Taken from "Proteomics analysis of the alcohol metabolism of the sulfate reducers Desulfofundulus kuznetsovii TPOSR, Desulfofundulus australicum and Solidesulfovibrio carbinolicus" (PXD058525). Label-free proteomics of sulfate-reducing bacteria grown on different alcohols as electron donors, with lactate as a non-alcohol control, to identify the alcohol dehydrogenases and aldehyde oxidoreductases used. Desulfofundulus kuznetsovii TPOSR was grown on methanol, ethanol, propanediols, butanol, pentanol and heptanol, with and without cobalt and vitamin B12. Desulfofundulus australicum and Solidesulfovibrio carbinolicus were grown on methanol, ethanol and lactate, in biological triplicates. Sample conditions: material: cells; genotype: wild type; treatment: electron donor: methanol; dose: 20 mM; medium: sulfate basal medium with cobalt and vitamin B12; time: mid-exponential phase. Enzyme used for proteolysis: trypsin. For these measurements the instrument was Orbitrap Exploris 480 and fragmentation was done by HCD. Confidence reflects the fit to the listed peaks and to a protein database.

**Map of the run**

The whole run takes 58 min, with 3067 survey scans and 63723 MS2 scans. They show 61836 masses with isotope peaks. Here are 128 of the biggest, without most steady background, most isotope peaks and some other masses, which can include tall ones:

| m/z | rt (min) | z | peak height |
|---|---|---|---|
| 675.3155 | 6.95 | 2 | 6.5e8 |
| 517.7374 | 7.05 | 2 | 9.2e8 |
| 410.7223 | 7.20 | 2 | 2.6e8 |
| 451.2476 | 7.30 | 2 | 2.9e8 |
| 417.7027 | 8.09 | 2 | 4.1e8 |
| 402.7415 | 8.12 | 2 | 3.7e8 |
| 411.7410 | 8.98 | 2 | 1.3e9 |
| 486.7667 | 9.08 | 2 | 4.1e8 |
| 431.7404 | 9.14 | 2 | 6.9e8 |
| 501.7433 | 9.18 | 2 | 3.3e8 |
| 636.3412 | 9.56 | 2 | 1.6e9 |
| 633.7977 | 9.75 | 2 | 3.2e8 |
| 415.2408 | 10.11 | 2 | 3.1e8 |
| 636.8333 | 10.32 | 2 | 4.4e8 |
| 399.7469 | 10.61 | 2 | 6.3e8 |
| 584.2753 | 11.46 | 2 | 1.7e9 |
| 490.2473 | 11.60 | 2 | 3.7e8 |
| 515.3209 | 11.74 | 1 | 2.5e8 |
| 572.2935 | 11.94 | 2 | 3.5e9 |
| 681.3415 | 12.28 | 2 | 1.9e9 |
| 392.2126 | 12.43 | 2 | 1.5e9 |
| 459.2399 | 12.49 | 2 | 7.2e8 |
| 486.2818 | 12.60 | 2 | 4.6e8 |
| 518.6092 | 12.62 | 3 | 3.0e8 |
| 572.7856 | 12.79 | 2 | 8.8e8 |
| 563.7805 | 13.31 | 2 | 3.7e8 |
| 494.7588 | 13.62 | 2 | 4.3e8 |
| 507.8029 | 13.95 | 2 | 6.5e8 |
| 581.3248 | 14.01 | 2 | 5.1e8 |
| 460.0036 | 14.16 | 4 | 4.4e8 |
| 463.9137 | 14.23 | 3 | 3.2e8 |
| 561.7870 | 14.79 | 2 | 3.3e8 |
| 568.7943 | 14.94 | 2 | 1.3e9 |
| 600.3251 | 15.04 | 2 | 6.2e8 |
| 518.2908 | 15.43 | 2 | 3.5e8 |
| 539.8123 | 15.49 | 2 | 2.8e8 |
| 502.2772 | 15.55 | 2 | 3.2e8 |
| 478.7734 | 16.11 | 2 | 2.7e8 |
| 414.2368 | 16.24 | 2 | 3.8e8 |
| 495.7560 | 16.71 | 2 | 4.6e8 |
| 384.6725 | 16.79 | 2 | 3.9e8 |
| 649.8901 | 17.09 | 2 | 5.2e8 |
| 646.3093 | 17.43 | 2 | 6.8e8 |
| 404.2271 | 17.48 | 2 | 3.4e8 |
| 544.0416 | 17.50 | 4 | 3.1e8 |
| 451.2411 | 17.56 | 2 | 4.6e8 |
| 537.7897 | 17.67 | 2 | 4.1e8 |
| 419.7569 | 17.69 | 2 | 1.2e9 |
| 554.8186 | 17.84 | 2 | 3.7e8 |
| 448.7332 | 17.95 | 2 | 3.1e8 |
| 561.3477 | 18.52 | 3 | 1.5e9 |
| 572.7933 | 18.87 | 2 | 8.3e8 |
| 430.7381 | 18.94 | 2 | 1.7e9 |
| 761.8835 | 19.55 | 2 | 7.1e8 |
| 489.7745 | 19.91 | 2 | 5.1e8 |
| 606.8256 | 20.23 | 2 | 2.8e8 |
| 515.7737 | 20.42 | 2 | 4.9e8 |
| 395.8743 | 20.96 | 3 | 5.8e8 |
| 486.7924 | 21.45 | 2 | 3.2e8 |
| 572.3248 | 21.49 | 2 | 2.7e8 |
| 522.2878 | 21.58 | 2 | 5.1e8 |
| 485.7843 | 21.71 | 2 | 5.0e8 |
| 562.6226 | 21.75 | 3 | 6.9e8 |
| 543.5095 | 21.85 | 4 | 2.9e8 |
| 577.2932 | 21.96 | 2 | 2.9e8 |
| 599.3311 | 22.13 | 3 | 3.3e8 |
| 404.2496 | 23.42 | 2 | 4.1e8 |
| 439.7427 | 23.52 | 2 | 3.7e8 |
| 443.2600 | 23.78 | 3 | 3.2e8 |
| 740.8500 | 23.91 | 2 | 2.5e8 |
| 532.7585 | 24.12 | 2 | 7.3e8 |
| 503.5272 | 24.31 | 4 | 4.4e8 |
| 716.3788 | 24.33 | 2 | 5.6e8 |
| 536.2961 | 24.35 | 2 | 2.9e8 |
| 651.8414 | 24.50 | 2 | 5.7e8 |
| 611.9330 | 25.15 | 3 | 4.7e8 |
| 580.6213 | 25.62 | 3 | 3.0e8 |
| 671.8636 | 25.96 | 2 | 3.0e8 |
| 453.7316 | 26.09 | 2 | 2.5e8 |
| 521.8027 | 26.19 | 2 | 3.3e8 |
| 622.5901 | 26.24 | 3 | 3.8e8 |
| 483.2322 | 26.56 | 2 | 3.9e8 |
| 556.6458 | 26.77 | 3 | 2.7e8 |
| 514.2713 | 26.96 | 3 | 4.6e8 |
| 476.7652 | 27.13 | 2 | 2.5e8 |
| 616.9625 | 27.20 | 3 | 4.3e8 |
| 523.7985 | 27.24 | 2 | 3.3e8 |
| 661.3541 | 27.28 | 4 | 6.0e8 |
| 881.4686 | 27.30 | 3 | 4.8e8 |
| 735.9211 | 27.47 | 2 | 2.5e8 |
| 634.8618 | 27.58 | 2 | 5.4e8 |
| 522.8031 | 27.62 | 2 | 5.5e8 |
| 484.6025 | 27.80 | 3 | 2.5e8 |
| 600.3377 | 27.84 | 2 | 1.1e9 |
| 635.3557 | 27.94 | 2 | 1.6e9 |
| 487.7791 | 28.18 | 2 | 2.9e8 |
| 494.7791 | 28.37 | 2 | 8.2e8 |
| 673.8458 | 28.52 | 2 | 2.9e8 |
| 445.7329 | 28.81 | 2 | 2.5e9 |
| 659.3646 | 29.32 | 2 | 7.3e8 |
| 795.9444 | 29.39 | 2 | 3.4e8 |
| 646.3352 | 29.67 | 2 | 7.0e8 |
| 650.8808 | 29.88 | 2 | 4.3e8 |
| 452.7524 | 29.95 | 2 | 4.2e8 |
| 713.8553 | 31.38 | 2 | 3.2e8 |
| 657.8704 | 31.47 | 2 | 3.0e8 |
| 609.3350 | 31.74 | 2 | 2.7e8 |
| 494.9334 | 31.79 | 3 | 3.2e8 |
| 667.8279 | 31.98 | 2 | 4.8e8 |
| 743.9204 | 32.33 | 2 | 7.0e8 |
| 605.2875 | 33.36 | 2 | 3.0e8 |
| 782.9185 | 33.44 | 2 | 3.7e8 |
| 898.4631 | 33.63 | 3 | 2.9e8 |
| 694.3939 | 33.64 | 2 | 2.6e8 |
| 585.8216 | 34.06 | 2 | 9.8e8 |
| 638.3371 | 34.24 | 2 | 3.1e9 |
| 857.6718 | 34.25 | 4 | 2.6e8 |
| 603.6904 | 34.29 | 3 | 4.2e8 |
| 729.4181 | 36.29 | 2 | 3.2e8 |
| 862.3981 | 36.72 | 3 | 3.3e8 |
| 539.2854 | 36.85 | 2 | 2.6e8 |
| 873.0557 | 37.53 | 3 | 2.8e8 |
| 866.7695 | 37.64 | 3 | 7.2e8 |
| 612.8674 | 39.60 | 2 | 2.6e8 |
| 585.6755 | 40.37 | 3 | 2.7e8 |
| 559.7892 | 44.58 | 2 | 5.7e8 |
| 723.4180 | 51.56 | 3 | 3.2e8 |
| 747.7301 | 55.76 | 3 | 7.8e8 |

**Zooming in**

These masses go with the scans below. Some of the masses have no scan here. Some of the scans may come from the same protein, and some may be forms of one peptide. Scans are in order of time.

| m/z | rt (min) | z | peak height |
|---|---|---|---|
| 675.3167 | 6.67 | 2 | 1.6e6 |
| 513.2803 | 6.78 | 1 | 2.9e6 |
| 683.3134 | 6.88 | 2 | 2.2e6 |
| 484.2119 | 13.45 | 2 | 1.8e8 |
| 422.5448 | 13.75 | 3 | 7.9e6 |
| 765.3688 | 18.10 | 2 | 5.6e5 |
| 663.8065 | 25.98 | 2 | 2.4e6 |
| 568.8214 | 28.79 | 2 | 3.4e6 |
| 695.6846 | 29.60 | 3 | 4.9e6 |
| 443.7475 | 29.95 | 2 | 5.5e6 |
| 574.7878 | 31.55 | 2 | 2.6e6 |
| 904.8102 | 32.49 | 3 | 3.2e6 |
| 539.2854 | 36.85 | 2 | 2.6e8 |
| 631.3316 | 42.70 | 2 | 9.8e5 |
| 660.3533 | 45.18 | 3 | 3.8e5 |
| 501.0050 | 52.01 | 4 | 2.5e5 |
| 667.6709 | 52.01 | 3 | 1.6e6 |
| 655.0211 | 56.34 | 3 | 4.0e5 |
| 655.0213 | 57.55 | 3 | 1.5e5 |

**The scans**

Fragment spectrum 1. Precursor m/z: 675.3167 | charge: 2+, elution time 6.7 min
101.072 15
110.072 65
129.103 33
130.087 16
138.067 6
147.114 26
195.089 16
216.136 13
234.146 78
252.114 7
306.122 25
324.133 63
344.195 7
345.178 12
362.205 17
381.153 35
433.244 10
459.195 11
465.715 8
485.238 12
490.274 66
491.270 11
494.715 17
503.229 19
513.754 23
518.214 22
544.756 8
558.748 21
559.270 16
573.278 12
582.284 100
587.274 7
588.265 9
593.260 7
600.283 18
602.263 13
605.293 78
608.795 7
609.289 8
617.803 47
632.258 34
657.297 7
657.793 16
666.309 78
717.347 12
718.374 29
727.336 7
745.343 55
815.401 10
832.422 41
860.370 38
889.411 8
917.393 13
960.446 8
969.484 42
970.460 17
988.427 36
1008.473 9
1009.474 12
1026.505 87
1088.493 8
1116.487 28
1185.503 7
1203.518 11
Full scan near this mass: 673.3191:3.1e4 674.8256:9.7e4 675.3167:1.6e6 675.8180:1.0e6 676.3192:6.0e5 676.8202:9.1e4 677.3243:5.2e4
Proposed sequence: DAHGHNLDGAQSK (prob. 99%)
Labelled peaks: 147.11 -> y1 +K, 234.15 -> y2 +S, 362.21 -> y3 +Q, 433.24 -> y4 +A, 605.29 -> y6 +DG, 718.37 -> y7 +L, 832.42 -> y8 +N, 969.48 -> y9 +H, 485.24 -> y9 2+, 1026.51 -> y10 +G, 513.75 -> y10 2+, 582.28 -> y11 2+ +H, 617.80 -> y12 2+ +A, 324.13 -> b3 +DAH, 381.15 -> b4 +G, 518.21 -> b5 +H, 632.26 -> b6 +N, 745.34 -> b7 +L, 860.37 -> b8 +D, 917.39 -> b9 +G, 459.20 -> b9 2+, 988.43 -> b10 +A, 494.72 -> b10 2+, 1116.49 -> b11 +Q, 558.75 -> b11 2+, 1203.52 -> b12 +S, 602.26 -> b12 2+, 129.10 -> y1-H2O, 130.09 -> y1-NH3, 216.14 -> y2-H2O, 344.20 -> y3-H2O, 345.18 -> y3-NH3, 588.27 -> y6-NH3, 815.40 -> y8-NH3, 1009.47 -> y10-NH3, 573.28 -> y11-H2O 2+, 608.80 -> y12-H2O 2+, 609.29 -> y12-NH3 2+, 306.12 -> b3-H2O, 727.34 -> b7-H2O, 1185.50 -> b12-H2O, 593.26 -> b12-H2O 2+, 717.35 -> a7, 1088.49 -> a11, 666.31 -> parent-H2O 2+, 195.09 -> internal HG, 101.07 -> Imm-Q, 110.07 -> Imm-H

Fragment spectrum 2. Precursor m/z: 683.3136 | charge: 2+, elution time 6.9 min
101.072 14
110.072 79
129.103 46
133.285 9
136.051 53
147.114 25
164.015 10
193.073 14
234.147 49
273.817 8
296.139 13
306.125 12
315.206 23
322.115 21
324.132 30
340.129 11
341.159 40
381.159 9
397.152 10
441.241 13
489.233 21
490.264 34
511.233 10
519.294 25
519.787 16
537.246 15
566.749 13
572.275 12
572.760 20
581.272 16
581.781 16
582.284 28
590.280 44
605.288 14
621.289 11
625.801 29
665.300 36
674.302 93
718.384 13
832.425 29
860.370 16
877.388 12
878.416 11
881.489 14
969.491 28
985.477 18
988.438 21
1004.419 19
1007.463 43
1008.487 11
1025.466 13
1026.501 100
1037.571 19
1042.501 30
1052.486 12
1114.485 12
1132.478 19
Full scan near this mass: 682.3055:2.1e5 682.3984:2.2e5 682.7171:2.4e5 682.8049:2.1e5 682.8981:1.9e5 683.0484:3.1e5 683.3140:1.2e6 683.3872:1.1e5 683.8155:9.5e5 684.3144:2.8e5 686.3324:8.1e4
Compared with scan 1, the neutral mass is about 15.99 Da heavier. The peaks in common include that scan's y1, y2, y6, y7, y8, y9 and y10. Shifted by that mass, divided by the ion's charge: that scan's b3 to 340.13, b4 to 397.15, b10 to 1004.42, b11 to 1132.48, b11 2+ to 566.75.
Proposed sequence: DAH(ox)GHNLDGAQSK (prob. 65%); or DAHGH(ox)NLDGAQSK (prob. 5%); or another sequence or form (prob. 30%)
Labelled peaks for the first candidate: 147.11 -> y1 +K, 234.15 -> y2 +S, 490.26 -> y5 +GAQ, 605.29 -> y6 +D, 718.38 -> y7 +L, 832.43 -> y8 +N, 969.49 -> y9 +H, 1026.50 -> y10 +G, 590.28 -> y11 2+ +H(ox), 625.80 -> y12 2+ +A, 340.13 -> b3 +DAH(ox), 397.15 -> b4 +G, 1004.42 -> b10, 1132.48 -> b11 +Q, 566.75 -> b11 2+, 129.10 -> y1-H2O, 1008.49 -> y10-H2O, 581.27 -> y11-H2O 2+, 581.78 -> y11-NH3 2+, 322.12 -> b3-H2O, 1114.49 -> b11-H2O, 674.30 -> parent-H2O 2+, 101.07 -> Imm-Q, 110.07 -> Imm-H

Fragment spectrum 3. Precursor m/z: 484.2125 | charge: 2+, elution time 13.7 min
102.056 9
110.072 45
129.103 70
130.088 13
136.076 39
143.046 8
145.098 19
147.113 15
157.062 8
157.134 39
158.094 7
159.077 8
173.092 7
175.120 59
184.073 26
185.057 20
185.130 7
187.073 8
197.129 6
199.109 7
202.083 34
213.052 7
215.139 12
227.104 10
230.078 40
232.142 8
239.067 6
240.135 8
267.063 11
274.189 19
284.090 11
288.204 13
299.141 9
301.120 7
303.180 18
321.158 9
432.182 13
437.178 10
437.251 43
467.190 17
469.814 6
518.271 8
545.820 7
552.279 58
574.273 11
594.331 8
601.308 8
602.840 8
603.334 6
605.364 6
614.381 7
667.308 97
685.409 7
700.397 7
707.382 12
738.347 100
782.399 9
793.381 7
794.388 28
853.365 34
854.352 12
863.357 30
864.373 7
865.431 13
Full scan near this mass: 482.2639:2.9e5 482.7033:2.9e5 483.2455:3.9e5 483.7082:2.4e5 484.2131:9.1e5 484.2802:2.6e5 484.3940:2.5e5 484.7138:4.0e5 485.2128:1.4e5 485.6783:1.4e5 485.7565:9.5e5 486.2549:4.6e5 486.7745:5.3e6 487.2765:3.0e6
Proposed sequence: NDADDYVR (prob. 99%)
Labelled peaks: 175.12 -> y1 +R, 274.19 -> y2 +V, 437.25 -> y3 +Y, 552.28 -> y4 +D, 667.31 -> y5 +D, 738.35 -> y6 +A, 853.37 -> y7 +D, 230.08 -> b2 +ND, 301.12 -> b3 +A, 158.09 -> y1-NH3, 213.05 -> b2-NH3, 284.09 -> b3-NH3, 202.08 -> a2, 159.08 -> internal DA-CO, 187.07 -> internal DA, 136.08 -> Imm-Y

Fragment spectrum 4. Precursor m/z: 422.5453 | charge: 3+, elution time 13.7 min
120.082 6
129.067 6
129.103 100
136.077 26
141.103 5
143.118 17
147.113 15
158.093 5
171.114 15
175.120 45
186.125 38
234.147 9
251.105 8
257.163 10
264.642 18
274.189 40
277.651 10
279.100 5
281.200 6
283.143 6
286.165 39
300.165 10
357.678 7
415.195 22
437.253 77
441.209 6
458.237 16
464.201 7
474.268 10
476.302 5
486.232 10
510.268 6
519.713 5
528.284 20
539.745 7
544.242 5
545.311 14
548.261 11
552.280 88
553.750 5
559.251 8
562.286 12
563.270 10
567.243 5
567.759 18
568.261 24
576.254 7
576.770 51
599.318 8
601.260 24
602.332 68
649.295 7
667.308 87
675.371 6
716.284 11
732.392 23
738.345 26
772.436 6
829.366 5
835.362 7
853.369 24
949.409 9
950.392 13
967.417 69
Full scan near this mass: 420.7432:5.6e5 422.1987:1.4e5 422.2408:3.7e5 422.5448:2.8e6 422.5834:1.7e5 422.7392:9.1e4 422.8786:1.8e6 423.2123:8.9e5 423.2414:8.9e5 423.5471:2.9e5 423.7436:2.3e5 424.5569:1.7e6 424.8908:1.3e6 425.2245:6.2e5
Against scan 3, the neutral mass is about 298.20 Da heavier. Recurring here: scan 3's y1, y2, y3, y4, y5, y6 and y7. Moved by the same mass: that scan's b2 to 528.28 (b5 here), b3 to 599.32 (b6 here).
Proposed sequence: LGKNDADDYVR (prob. 99%)
Labelled peaks: 175.12 -> y1 +R, 274.19 -> y2 +V, 437.25 -> y3 +Y, 552.28 -> y4 +D, 667.31 -> y5 +D, 738.35 -> y6 +A, 853.37 -> y7 +D, 967.42 -> y8 +N, 548.26 -> y9 2+ +K, 576.77 -> y10 2+ +G, 171.11 -> b2 +LG, 528.28 -> b5 +KND, 264.64 -> b5 2+, 599.32 -> b6 +A, 300.17 -> b6 2+, 357.68 -> b7 2+ +D, 829.37 -> b8 +D, 158.09 -> y1-NH3, 257.16 -> y2-NH3, 649.30 -> y5-H2O, 835.36 -> y7-H2O, 949.41 -> y8-H2O, 950.39 -> y8-NH3, 539.75 -> y9-NH3 2+, 568.26 -> y10-NH3 2+, 281.20 -> b3-H2O, 141.10 -> b3-H2O 2+, 510.27 -> b5-H2O, 143.12 -> a2, 186.13 -> internal GK, 251.11 -> internal DY-CO, 279.10 -> internal DY, 415.20 -> internal GKND, 136.08 -> Imm-Y

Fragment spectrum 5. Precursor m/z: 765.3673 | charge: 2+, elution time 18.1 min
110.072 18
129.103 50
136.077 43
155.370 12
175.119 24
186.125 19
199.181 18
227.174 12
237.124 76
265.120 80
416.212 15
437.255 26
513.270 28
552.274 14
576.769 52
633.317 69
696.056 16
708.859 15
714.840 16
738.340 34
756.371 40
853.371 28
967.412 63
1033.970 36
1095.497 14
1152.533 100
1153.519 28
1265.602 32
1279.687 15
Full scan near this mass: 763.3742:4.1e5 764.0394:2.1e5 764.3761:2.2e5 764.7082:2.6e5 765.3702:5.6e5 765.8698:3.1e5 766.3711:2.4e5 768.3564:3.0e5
Against scan 4, the neutral mass is about 264.11 Da heavier. Recurring here: that scan's y1, y3, y4, y6, y7, y8 and y10 2+.
Proposed sequence: TYLGKNDADDYVR (prob. 99%)
Labelled peaks: 175.12 -> y1 +R, 437.26 -> y3 +YV, 552.27 -> y4 +D, 738.34 -> y6 +AD, 853.37 -> y7 +D, 967.41 -> y8 +N, 1095.50 -> y9 +K, 1152.53 -> y10 +G, 576.77 -> y10 2+, 1265.60 -> y11 +L, 633.32 -> y11 2+, 714.84 -> y12 2+ +Y, 265.12 -> b2 +TY, 237.12 -> a2, 756.37 -> parent-H2O 2+, 186.13 -> internal GK, 136.08 -> Imm-Y

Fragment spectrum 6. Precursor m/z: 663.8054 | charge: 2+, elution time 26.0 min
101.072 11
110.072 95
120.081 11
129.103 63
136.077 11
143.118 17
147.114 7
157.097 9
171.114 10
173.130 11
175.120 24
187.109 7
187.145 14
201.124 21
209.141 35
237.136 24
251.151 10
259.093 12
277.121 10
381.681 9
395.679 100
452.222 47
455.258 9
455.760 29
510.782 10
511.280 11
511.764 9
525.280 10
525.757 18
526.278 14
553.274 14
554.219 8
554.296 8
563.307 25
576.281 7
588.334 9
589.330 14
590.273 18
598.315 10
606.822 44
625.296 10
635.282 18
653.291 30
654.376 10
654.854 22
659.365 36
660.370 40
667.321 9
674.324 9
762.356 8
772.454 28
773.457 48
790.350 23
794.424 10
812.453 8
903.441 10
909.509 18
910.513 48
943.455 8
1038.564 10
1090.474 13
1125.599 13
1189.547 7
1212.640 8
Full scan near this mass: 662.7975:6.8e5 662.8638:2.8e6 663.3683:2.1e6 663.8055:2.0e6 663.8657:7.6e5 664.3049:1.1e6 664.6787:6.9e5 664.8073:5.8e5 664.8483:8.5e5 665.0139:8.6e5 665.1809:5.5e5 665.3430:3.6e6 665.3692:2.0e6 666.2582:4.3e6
Proposed sequence: HVDDSVHLFEE (prob. 99%)
Labelled peaks: 674.32 -> y5, 1090.47 -> y9, 1189.55 -> y10 +V, 237.14 -> b2 +HV, 554.22 -> b5 +DDS, 653.29 -> b6 +V, 790.35 -> b7 +H, 395.68 -> b7 2+, 903.44 -> b8 +L, 452.22 -> b8 2+, 525.76 -> b9 2+ +F, 590.27 -> b10 2+ +E, 259.09 -> y2-H2O, 635.28 -> b6-H2O, 209.14 -> a2, 625.30 -> a6, 762.36 -> a7, 110.07 -> Imm-H, 120.08 -> Imm-F

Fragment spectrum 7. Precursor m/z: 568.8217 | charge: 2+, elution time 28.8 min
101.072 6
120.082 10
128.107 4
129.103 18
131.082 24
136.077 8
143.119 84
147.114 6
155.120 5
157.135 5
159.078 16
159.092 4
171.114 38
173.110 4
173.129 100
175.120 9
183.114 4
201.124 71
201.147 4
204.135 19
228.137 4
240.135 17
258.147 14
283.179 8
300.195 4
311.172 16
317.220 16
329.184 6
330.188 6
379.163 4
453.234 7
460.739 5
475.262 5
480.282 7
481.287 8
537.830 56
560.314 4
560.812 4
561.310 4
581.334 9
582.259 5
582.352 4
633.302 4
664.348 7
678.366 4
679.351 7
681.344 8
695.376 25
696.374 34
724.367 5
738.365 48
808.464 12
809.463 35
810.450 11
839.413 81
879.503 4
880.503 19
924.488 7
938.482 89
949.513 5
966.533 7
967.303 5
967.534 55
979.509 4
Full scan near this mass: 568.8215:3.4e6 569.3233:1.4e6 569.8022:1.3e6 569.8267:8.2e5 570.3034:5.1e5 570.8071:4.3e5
Proposed sequence: GLSAINTYLGK (prob. 99%)
Labelled peaks: 147.11 -> y1 +K, 204.14 -> y2 +G, 317.22 -> y3 +L, 480.28 -> y4 +Y, 581.33 -> y5 +T, 695.38 -> y6 +N, 808.46 -> y7 +I, 879.50 -> y8 +A, 966.53 -> y9 +S, 171.11 -> b2 +GL, 258.15 -> b3 +S, 329.18 -> b4 +A, 129.10 -> y1-H2O, 300.20 -> y3-NH3, 949.51 -> y9-NH3, 475.26 -> y9-NH3 2+, 240.14 -> b3-H2O, 311.17 -> b4-H2O, 143.12 -> a2, 560.31 -> parent-NH3 2+, 379.16 -> internal NTY, 136.08 -> Imm-Y, 560.81 -> parent-NH3 2+ iso1, 561.31 -> parent-NH3 2+ iso2

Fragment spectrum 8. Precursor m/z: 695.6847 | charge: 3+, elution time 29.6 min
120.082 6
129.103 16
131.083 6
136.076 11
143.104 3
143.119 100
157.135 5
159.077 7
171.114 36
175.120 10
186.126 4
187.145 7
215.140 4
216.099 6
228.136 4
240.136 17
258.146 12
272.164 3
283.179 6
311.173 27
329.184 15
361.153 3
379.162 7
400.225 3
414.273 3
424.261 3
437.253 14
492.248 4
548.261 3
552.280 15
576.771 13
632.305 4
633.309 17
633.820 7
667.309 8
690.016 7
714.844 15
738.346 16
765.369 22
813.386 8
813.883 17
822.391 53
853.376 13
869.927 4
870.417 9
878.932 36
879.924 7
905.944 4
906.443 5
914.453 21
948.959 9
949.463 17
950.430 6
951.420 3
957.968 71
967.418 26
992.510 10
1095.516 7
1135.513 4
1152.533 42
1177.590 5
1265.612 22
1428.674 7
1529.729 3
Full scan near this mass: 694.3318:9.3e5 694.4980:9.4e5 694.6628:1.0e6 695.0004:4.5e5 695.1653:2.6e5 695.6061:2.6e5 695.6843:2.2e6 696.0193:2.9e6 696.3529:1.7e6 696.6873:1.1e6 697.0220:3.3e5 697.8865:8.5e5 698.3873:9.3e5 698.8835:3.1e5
Against scan 5, this peptide measures about 555.31 Da heavier. Recurring here: that scan's y7, y8, y9, y10, y10 2+, y11, y11 2+ and y12 2+.
Proposed sequence: GLSAINTYLGKNDADDYVR (prob. 99%)
Labelled peaks: 175.12 -> y1 +R, 437.25 -> y3 +YV, 552.28 -> y4 +D, 667.31 -> y5 +D, 738.35 -> y6 +A, 853.38 -> y7 +D, 967.42 -> y8 +N, 1095.52 -> y9 +K, 548.26 -> y9 2+, 1152.53 -> y10 +G, 576.77 -> y10 2+, 1265.61 -> y11 +L, 633.31 -> y11 2+, 1428.67 -> y12 +Y, 714.84 -> y12 2+, 1529.73 -> y13 +T, 765.37 -> y13 2+, 822.39 -> y14 2+ +N, 878.93 -> y15 2+ +I, 914.45 -> y16 2+ +A, 957.97 -> y17 2+ +S, 171.11 -> b2 +GL, 258.15 -> b3 +S, 329.18 -> b4 +A, 1135.51 -> y10-NH3, 813.39 -> y14-H2O 2+, 813.88 -> y14-NH3 2+, 869.93 -> y15-H2O 2+, 870.42 -> y15-NH3 2+, 905.94 -> y16-NH3 2+, 948.96 -> y17-H2O 2+, 949.46 -> y17-NH3 2+, 240.14 -> b3-H2O, 311.17 -> b4-H2O, 424.26 -> b5-H2O, 143.12 -> a2, 131.08 -> internal SA-CO, 159.08 -> internal SA, 186.13 -> internal GK, 216.10 -> internal NT, 228.14 -> internal IN, 272.16 -> internal LSA, 361.15 -> internal NTY-H2O, 379.16 -> internal NTY, 492.25 -> internal INTY, 136.08 -> Imm-Y, 906.44 -> y16-NH3 2+ iso1

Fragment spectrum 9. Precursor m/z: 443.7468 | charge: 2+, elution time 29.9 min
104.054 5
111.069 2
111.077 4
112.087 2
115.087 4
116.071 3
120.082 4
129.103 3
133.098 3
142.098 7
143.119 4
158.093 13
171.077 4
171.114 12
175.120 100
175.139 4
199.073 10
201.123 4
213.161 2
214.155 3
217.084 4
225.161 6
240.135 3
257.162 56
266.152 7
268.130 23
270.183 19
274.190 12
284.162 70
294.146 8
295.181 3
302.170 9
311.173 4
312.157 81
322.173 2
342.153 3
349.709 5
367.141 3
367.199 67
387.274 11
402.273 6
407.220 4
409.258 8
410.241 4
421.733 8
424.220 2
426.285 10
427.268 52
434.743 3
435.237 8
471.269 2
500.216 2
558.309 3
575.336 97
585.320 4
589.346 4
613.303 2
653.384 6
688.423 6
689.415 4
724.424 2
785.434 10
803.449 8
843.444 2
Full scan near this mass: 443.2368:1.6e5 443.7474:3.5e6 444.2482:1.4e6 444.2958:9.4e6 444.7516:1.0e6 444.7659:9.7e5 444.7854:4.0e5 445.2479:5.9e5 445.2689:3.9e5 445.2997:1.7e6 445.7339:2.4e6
Proposed sequence: T(-h2o)DLMGLVR (prob. 75%); or TD(-h2o)LMGLVR (prob. 15%)
Labelled peaks for the first candidate: 175.12 -> y1 +R, 274.19 -> y2 +V, 387.27 -> y3 +L, 575.34 -> y5 +MG, 688.42 -> y6 +L, 803.45 -> y7 +D, 199.07 -> b2 +T(-h2o)D, 312.16 -> b3 +L, 500.22 -> b5 +MG, 613.30 -> b6 +L, 158.09 -> y1-NH3, 257.16 -> y2-NH3, 426.29 -> y4-H2O, 427.27 -> y4-NH3, 558.31 -> y5-NH3, 785.43 -> y7-H2O, 294.15 -> b3-H2O, 171.08 -> a2, 284.16 -> a3, 434.74 -> parent-H2O 2+, 435.24 -> parent-NH3 2+, 143.12 -> internal GL-CO, 171.11 -> internal GL, 213.16 -> internal LV, 270.18 -> internal GLV, 104.05 -> Imm-M, 112.09 -> Imm-R-NH3

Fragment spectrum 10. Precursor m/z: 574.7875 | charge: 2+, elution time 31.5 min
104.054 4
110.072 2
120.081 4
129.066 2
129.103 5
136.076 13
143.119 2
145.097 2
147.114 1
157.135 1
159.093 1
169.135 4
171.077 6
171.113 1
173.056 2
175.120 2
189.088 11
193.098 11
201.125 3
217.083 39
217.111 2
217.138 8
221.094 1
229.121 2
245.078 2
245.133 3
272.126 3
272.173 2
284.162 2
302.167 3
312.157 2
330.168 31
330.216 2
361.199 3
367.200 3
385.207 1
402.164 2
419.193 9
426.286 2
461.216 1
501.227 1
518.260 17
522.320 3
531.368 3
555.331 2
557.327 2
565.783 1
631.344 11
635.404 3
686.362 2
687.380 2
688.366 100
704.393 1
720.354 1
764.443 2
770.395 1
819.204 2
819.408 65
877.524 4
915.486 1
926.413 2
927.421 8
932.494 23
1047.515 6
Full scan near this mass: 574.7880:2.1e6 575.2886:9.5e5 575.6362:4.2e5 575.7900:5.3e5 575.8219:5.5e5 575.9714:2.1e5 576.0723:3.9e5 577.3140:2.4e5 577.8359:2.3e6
Proposed sequence: TDLMGLVRED (prob. 99%)
Labelled peaks: 419.19 -> y3 +RED, 518.26 -> y4 +V, 631.34 -> y5 +L, 688.37 -> y6 +G, 819.41 -> y7 +M, 932.49 -> y8 +L, 1047.52 -> y9 +D, 217.08 -> b2 +TD, 330.17 -> b3 +L, 245.08 -> y2-H2O, 402.16 -> y3-NH3, 312.16 -> b3-H2O, 189.09 -> a2, 565.78 -> parent-H2O 2+, 143.12 -> internal GL-CO, 171.11 -> internal GL, 201.13 -> internal DL-CO, 217.14 -> internal LM-CO, 229.12 -> internal DL, 245.13 -> internal LM, 426.29 -> internal GLVR, 104.05 -> Imm-M

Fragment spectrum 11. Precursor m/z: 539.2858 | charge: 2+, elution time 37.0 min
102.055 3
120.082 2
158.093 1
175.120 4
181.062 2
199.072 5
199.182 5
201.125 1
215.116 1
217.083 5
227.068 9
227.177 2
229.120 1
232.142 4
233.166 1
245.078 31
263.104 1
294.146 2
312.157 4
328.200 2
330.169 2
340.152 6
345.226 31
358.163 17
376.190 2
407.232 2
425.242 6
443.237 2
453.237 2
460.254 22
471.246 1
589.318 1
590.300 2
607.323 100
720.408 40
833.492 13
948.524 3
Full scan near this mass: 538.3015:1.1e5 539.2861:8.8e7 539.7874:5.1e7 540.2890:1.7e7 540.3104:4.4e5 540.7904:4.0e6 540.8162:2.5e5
Proposed sequence: EDLIFDLGR (prob. 99%)
Labelled peaks: 175.12 -> y1 +R, 232.14 -> y2 +G, 345.23 -> y3 +L, 460.25 -> y4 +D, 607.32 -> y5 +F, 720.41 -> y6 +I, 833.49 -> y7 +L, 948.52 -> y8 +D, 245.08 -> b2 +ED, 358.16 -> b3 +L, 471.25 -> b4 +I, 158.09 -> y1-NH3, 215.12 -> y2-NH3, 328.20 -> y3-NH3, 589.32 -> y5-H2O, 590.30 -> y5-NH3, 227.07 -> b2-H2O, 340.15 -> b3-H2O, 453.24 -> b4-H2O, 102.06 -> a1, 217.08 -> a2, 330.17 -> a3, 199.18 -> internal LI-CO, 201.13 -> internal DL-CO, 227.18 -> internal LI, 229.12 -> internal DL, 263.10 -> internal FD, 376.19 -> internal IFD, 120.08 -> Imm-F

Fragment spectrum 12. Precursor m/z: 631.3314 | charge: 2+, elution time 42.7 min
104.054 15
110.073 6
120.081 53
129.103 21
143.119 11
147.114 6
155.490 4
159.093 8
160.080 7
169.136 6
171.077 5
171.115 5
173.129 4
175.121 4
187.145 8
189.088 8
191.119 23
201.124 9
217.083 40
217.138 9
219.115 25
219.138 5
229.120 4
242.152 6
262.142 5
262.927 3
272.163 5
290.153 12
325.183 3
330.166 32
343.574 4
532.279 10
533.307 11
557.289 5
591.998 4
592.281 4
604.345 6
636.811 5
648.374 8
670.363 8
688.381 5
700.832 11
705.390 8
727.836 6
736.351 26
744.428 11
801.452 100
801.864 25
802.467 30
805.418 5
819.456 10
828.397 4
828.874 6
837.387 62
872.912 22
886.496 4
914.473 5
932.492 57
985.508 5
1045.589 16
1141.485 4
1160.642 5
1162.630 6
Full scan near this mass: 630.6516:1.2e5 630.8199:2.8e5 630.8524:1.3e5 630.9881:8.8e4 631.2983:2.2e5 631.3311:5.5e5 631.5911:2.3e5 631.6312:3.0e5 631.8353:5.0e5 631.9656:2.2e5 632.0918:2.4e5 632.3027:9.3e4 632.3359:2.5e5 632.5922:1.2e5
Against scan 10, the neutral mass is about 113.09 Da heavier. The peaks in common include that scan's b2 and b3. Shifted by that mass: scan 10's y3 to 532.28 (y4 here), y5 to 744.43 (y6 here), y6 to 801.45 (y7 here), y7 to 932.49 (y8 here), y8 to 1045.59 (y9 here).
Proposed sequence: TDLMGLVREDL (prob. 99%)
Labelled peaks: 532.28 -> y4, 744.43 -> y6 +LV, 801.45 -> y7 +G, 932.49 -> y8 +M, 1045.59 -> y9 +L, 217.08 -> b2 +TD, 330.17 -> b3 +L, 886.50 -> b8, 229.12 -> y2-H2O, 914.47 -> y8-H2O, 189.09 -> a2, 104.05 -> Imm-M

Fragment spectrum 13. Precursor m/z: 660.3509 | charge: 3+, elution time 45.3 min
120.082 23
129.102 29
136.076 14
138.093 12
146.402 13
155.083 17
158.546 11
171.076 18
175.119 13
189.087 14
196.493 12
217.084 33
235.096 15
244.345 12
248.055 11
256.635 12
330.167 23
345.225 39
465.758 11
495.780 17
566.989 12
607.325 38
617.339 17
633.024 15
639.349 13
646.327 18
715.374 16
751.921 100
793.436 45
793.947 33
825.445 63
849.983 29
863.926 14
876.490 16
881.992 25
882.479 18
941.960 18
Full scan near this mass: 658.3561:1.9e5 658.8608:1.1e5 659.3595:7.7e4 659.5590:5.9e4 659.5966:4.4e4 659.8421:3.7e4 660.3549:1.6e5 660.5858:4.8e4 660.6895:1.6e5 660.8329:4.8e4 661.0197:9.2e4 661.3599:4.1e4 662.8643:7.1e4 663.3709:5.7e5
Against scan 11, this peptide measures about 901.47 Da heavier. The peaks in common include that scan's y1, y3 and y5.
Proposed sequence: TDLM(ox)GLVREDLIFDLGR (prob. 90%)
Labelled peaks: 175.12 -> y1 +R, 345.23 -> y3 +LG, 607.33 -> y5 +FD, 617.34 -> y10 2+, 751.92 -> y13 2+ +GLV, 825.45 -> y14 2+ +M(ox), 881.99 -> y15 2+ +L, 217.08 -> b2 +TD, 330.17 -> b3 +L, 465.76 -> y8-H2O 2+, 849.98 -> y15-CH4SO 2+, 189.09 -> a2, 120.08 -> Imm-F

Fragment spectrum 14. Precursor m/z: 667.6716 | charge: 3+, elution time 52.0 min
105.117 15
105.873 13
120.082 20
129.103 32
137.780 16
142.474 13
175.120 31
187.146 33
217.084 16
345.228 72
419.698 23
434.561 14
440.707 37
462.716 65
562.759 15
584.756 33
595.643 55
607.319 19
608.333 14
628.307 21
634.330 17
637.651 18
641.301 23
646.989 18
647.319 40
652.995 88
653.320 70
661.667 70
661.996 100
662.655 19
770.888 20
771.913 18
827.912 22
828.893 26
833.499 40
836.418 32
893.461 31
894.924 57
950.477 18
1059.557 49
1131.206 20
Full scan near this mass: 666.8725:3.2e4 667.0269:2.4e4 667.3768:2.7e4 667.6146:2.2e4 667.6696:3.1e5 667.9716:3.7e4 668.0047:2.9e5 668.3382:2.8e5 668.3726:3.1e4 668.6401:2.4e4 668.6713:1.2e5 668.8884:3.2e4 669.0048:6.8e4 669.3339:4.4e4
Relative to scan 13, the neutral mass is about 21.96 Da heavier. Shared peaks include scan 13's b2, y1, y3 and y5. Moved by the same mass, divided by the ion's charge: that scan's y14 2+ to 836.42.
Proposed sequence: TDLMGLVREDLIFDLGR with a potassium ion in place of a proton (+37.956 Da) (unlocalised) (prob. 90%)
Labelled peaks: 175.12 -> y1 +R, 345.23 -> y3 +LG, 607.32 -> y5 +FD, 833.50 -> y7 +LI, 770.89 -> y13 2+, 836.42 -> y14 2+ +M, 595.64 -> y15 3+ +L, 950.48 -> y16 2+ +D, 217.08 -> b2 +TD, 584.76 -> b10 2+, 641.30 -> b11 2+ +L, 828.89 -> b14 2+ +IFD, 827.91 -> y14-NH3 2+, 661.67 -> parent-H2O 3+, 662.00 -> parent-NH3 3+, 120.08 -> Imm-F

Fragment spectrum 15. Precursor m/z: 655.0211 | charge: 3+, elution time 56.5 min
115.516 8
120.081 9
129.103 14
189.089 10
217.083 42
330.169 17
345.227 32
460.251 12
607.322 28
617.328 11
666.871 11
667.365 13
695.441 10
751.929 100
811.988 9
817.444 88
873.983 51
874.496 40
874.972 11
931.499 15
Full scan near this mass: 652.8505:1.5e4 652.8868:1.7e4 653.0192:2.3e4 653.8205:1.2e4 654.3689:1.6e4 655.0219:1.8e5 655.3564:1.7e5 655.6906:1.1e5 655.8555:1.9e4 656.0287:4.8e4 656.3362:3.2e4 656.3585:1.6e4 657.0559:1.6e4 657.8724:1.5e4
Against scan 13, this peptide measures about 15.99 Da lighter. The peaks in common include that scan's b2, b3, y3, y5, y10 2+ and y13 2+. Shifted by that mass, divided by the ion's charge: that scan's y14 2+ to 817.44, y15 2+ to 873.98.
Proposed sequence: TDLMGLVREDLIFDLGR (prob. 99%)
Labelled peaks: 345.23 -> y3 +LGR, 460.25 -> y4 +D, 607.32 -> y5 +F, 617.33 -> y10 2+, 666.87 -> y11 2+ +V, 751.93 -> y13 2+ +GL, 817.44 -> y14 2+ +M, 873.98 -> y15 2+ +L, 931.50 -> y16 2+ +D, 217.08 -> b2 +TD, 330.17 -> b3 +L, 189.09 -> a2, 120.08 -> Imm-F

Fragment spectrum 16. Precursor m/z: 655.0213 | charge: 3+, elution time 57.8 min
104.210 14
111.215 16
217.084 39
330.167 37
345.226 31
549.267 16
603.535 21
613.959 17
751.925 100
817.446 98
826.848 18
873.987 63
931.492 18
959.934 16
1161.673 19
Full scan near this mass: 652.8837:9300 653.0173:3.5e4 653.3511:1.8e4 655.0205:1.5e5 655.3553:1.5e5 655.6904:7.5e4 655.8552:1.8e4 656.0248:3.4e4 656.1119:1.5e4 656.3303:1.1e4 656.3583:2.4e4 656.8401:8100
The same precursor as scan 15. Recurring here: scan 15's b2, b3, y3, y13 2+, y14 2+, y15 2+ and y16 2+.
Proposed sequence: TDLMGLVREDLIFDLGR (prob. 90%)
Labelled peaks: 345.23 -> y3 +LGR, 751.93 -> y13 2+, 817.45 -> y14 2+ +M, 873.99 -> y15 2+ +L, 931.49 -> y16 2+ +D, 217.08 -> b2 +TD, 330.17 -> b3 +L

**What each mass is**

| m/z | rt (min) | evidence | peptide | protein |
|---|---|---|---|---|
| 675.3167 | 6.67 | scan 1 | DAHGHNLDGAQSK | aprA |
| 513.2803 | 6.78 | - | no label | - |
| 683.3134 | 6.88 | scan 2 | DAH(ox)GHNLDGAQSK (uncertain) | aprA, if the peptide is right |
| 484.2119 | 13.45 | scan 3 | NDADDYVR | aprA |
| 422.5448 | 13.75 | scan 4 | LGKNDADDYVR | aprA |
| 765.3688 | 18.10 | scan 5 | TYLGKNDADDYVR | aprA |
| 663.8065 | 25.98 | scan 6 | HVDDSVHLFEE | aprA |
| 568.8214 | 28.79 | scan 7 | GLSAINTYLGK | aprA |
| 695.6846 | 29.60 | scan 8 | GLSAINTYLGKNDADDYVR | aprA |
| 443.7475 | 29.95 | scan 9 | T(-h2o)DLMGLVR (site uncertain) | aprA |
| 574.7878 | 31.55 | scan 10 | TDLMGLVRED | aprA |
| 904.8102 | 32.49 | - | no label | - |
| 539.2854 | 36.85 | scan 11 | EDLIFDLGR | aprA |
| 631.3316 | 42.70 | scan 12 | TDLMGLVREDL | aprA |
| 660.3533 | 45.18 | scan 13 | TDLM(ox)GLVREDLIFDLGR | aprA |
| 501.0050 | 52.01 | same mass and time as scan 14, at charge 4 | TDLMGLVREDLIFDLGR with a potassium ion in place of a proton (+37.956 Da) (unlocalised) | aprA |
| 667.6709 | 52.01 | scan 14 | TDLMGLVREDLIFDLGR with a potassium ion in place of a proton (+37.956 Da) (unlocalised) | aprA |
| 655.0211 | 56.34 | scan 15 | TDLMGLVREDLIFDLGR | aprA |
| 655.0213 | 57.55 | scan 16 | TDLMGLVREDLIFDLGR | aprA |

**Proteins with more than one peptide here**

- Scans 1, 3, 4, 5, 6, 7, 8, 9, 10, 11, 12, 13, 14, 15 and 16: 12 peptides of Adenylyl-sulfate reductase subunit alpha (aprA, A0A4P6HRV0, Solidesulfovibrio carbinolicus). These scans cover residues 73-91, 95-122 and 131-143 of its 666 residues. Scan 2 may belong here too.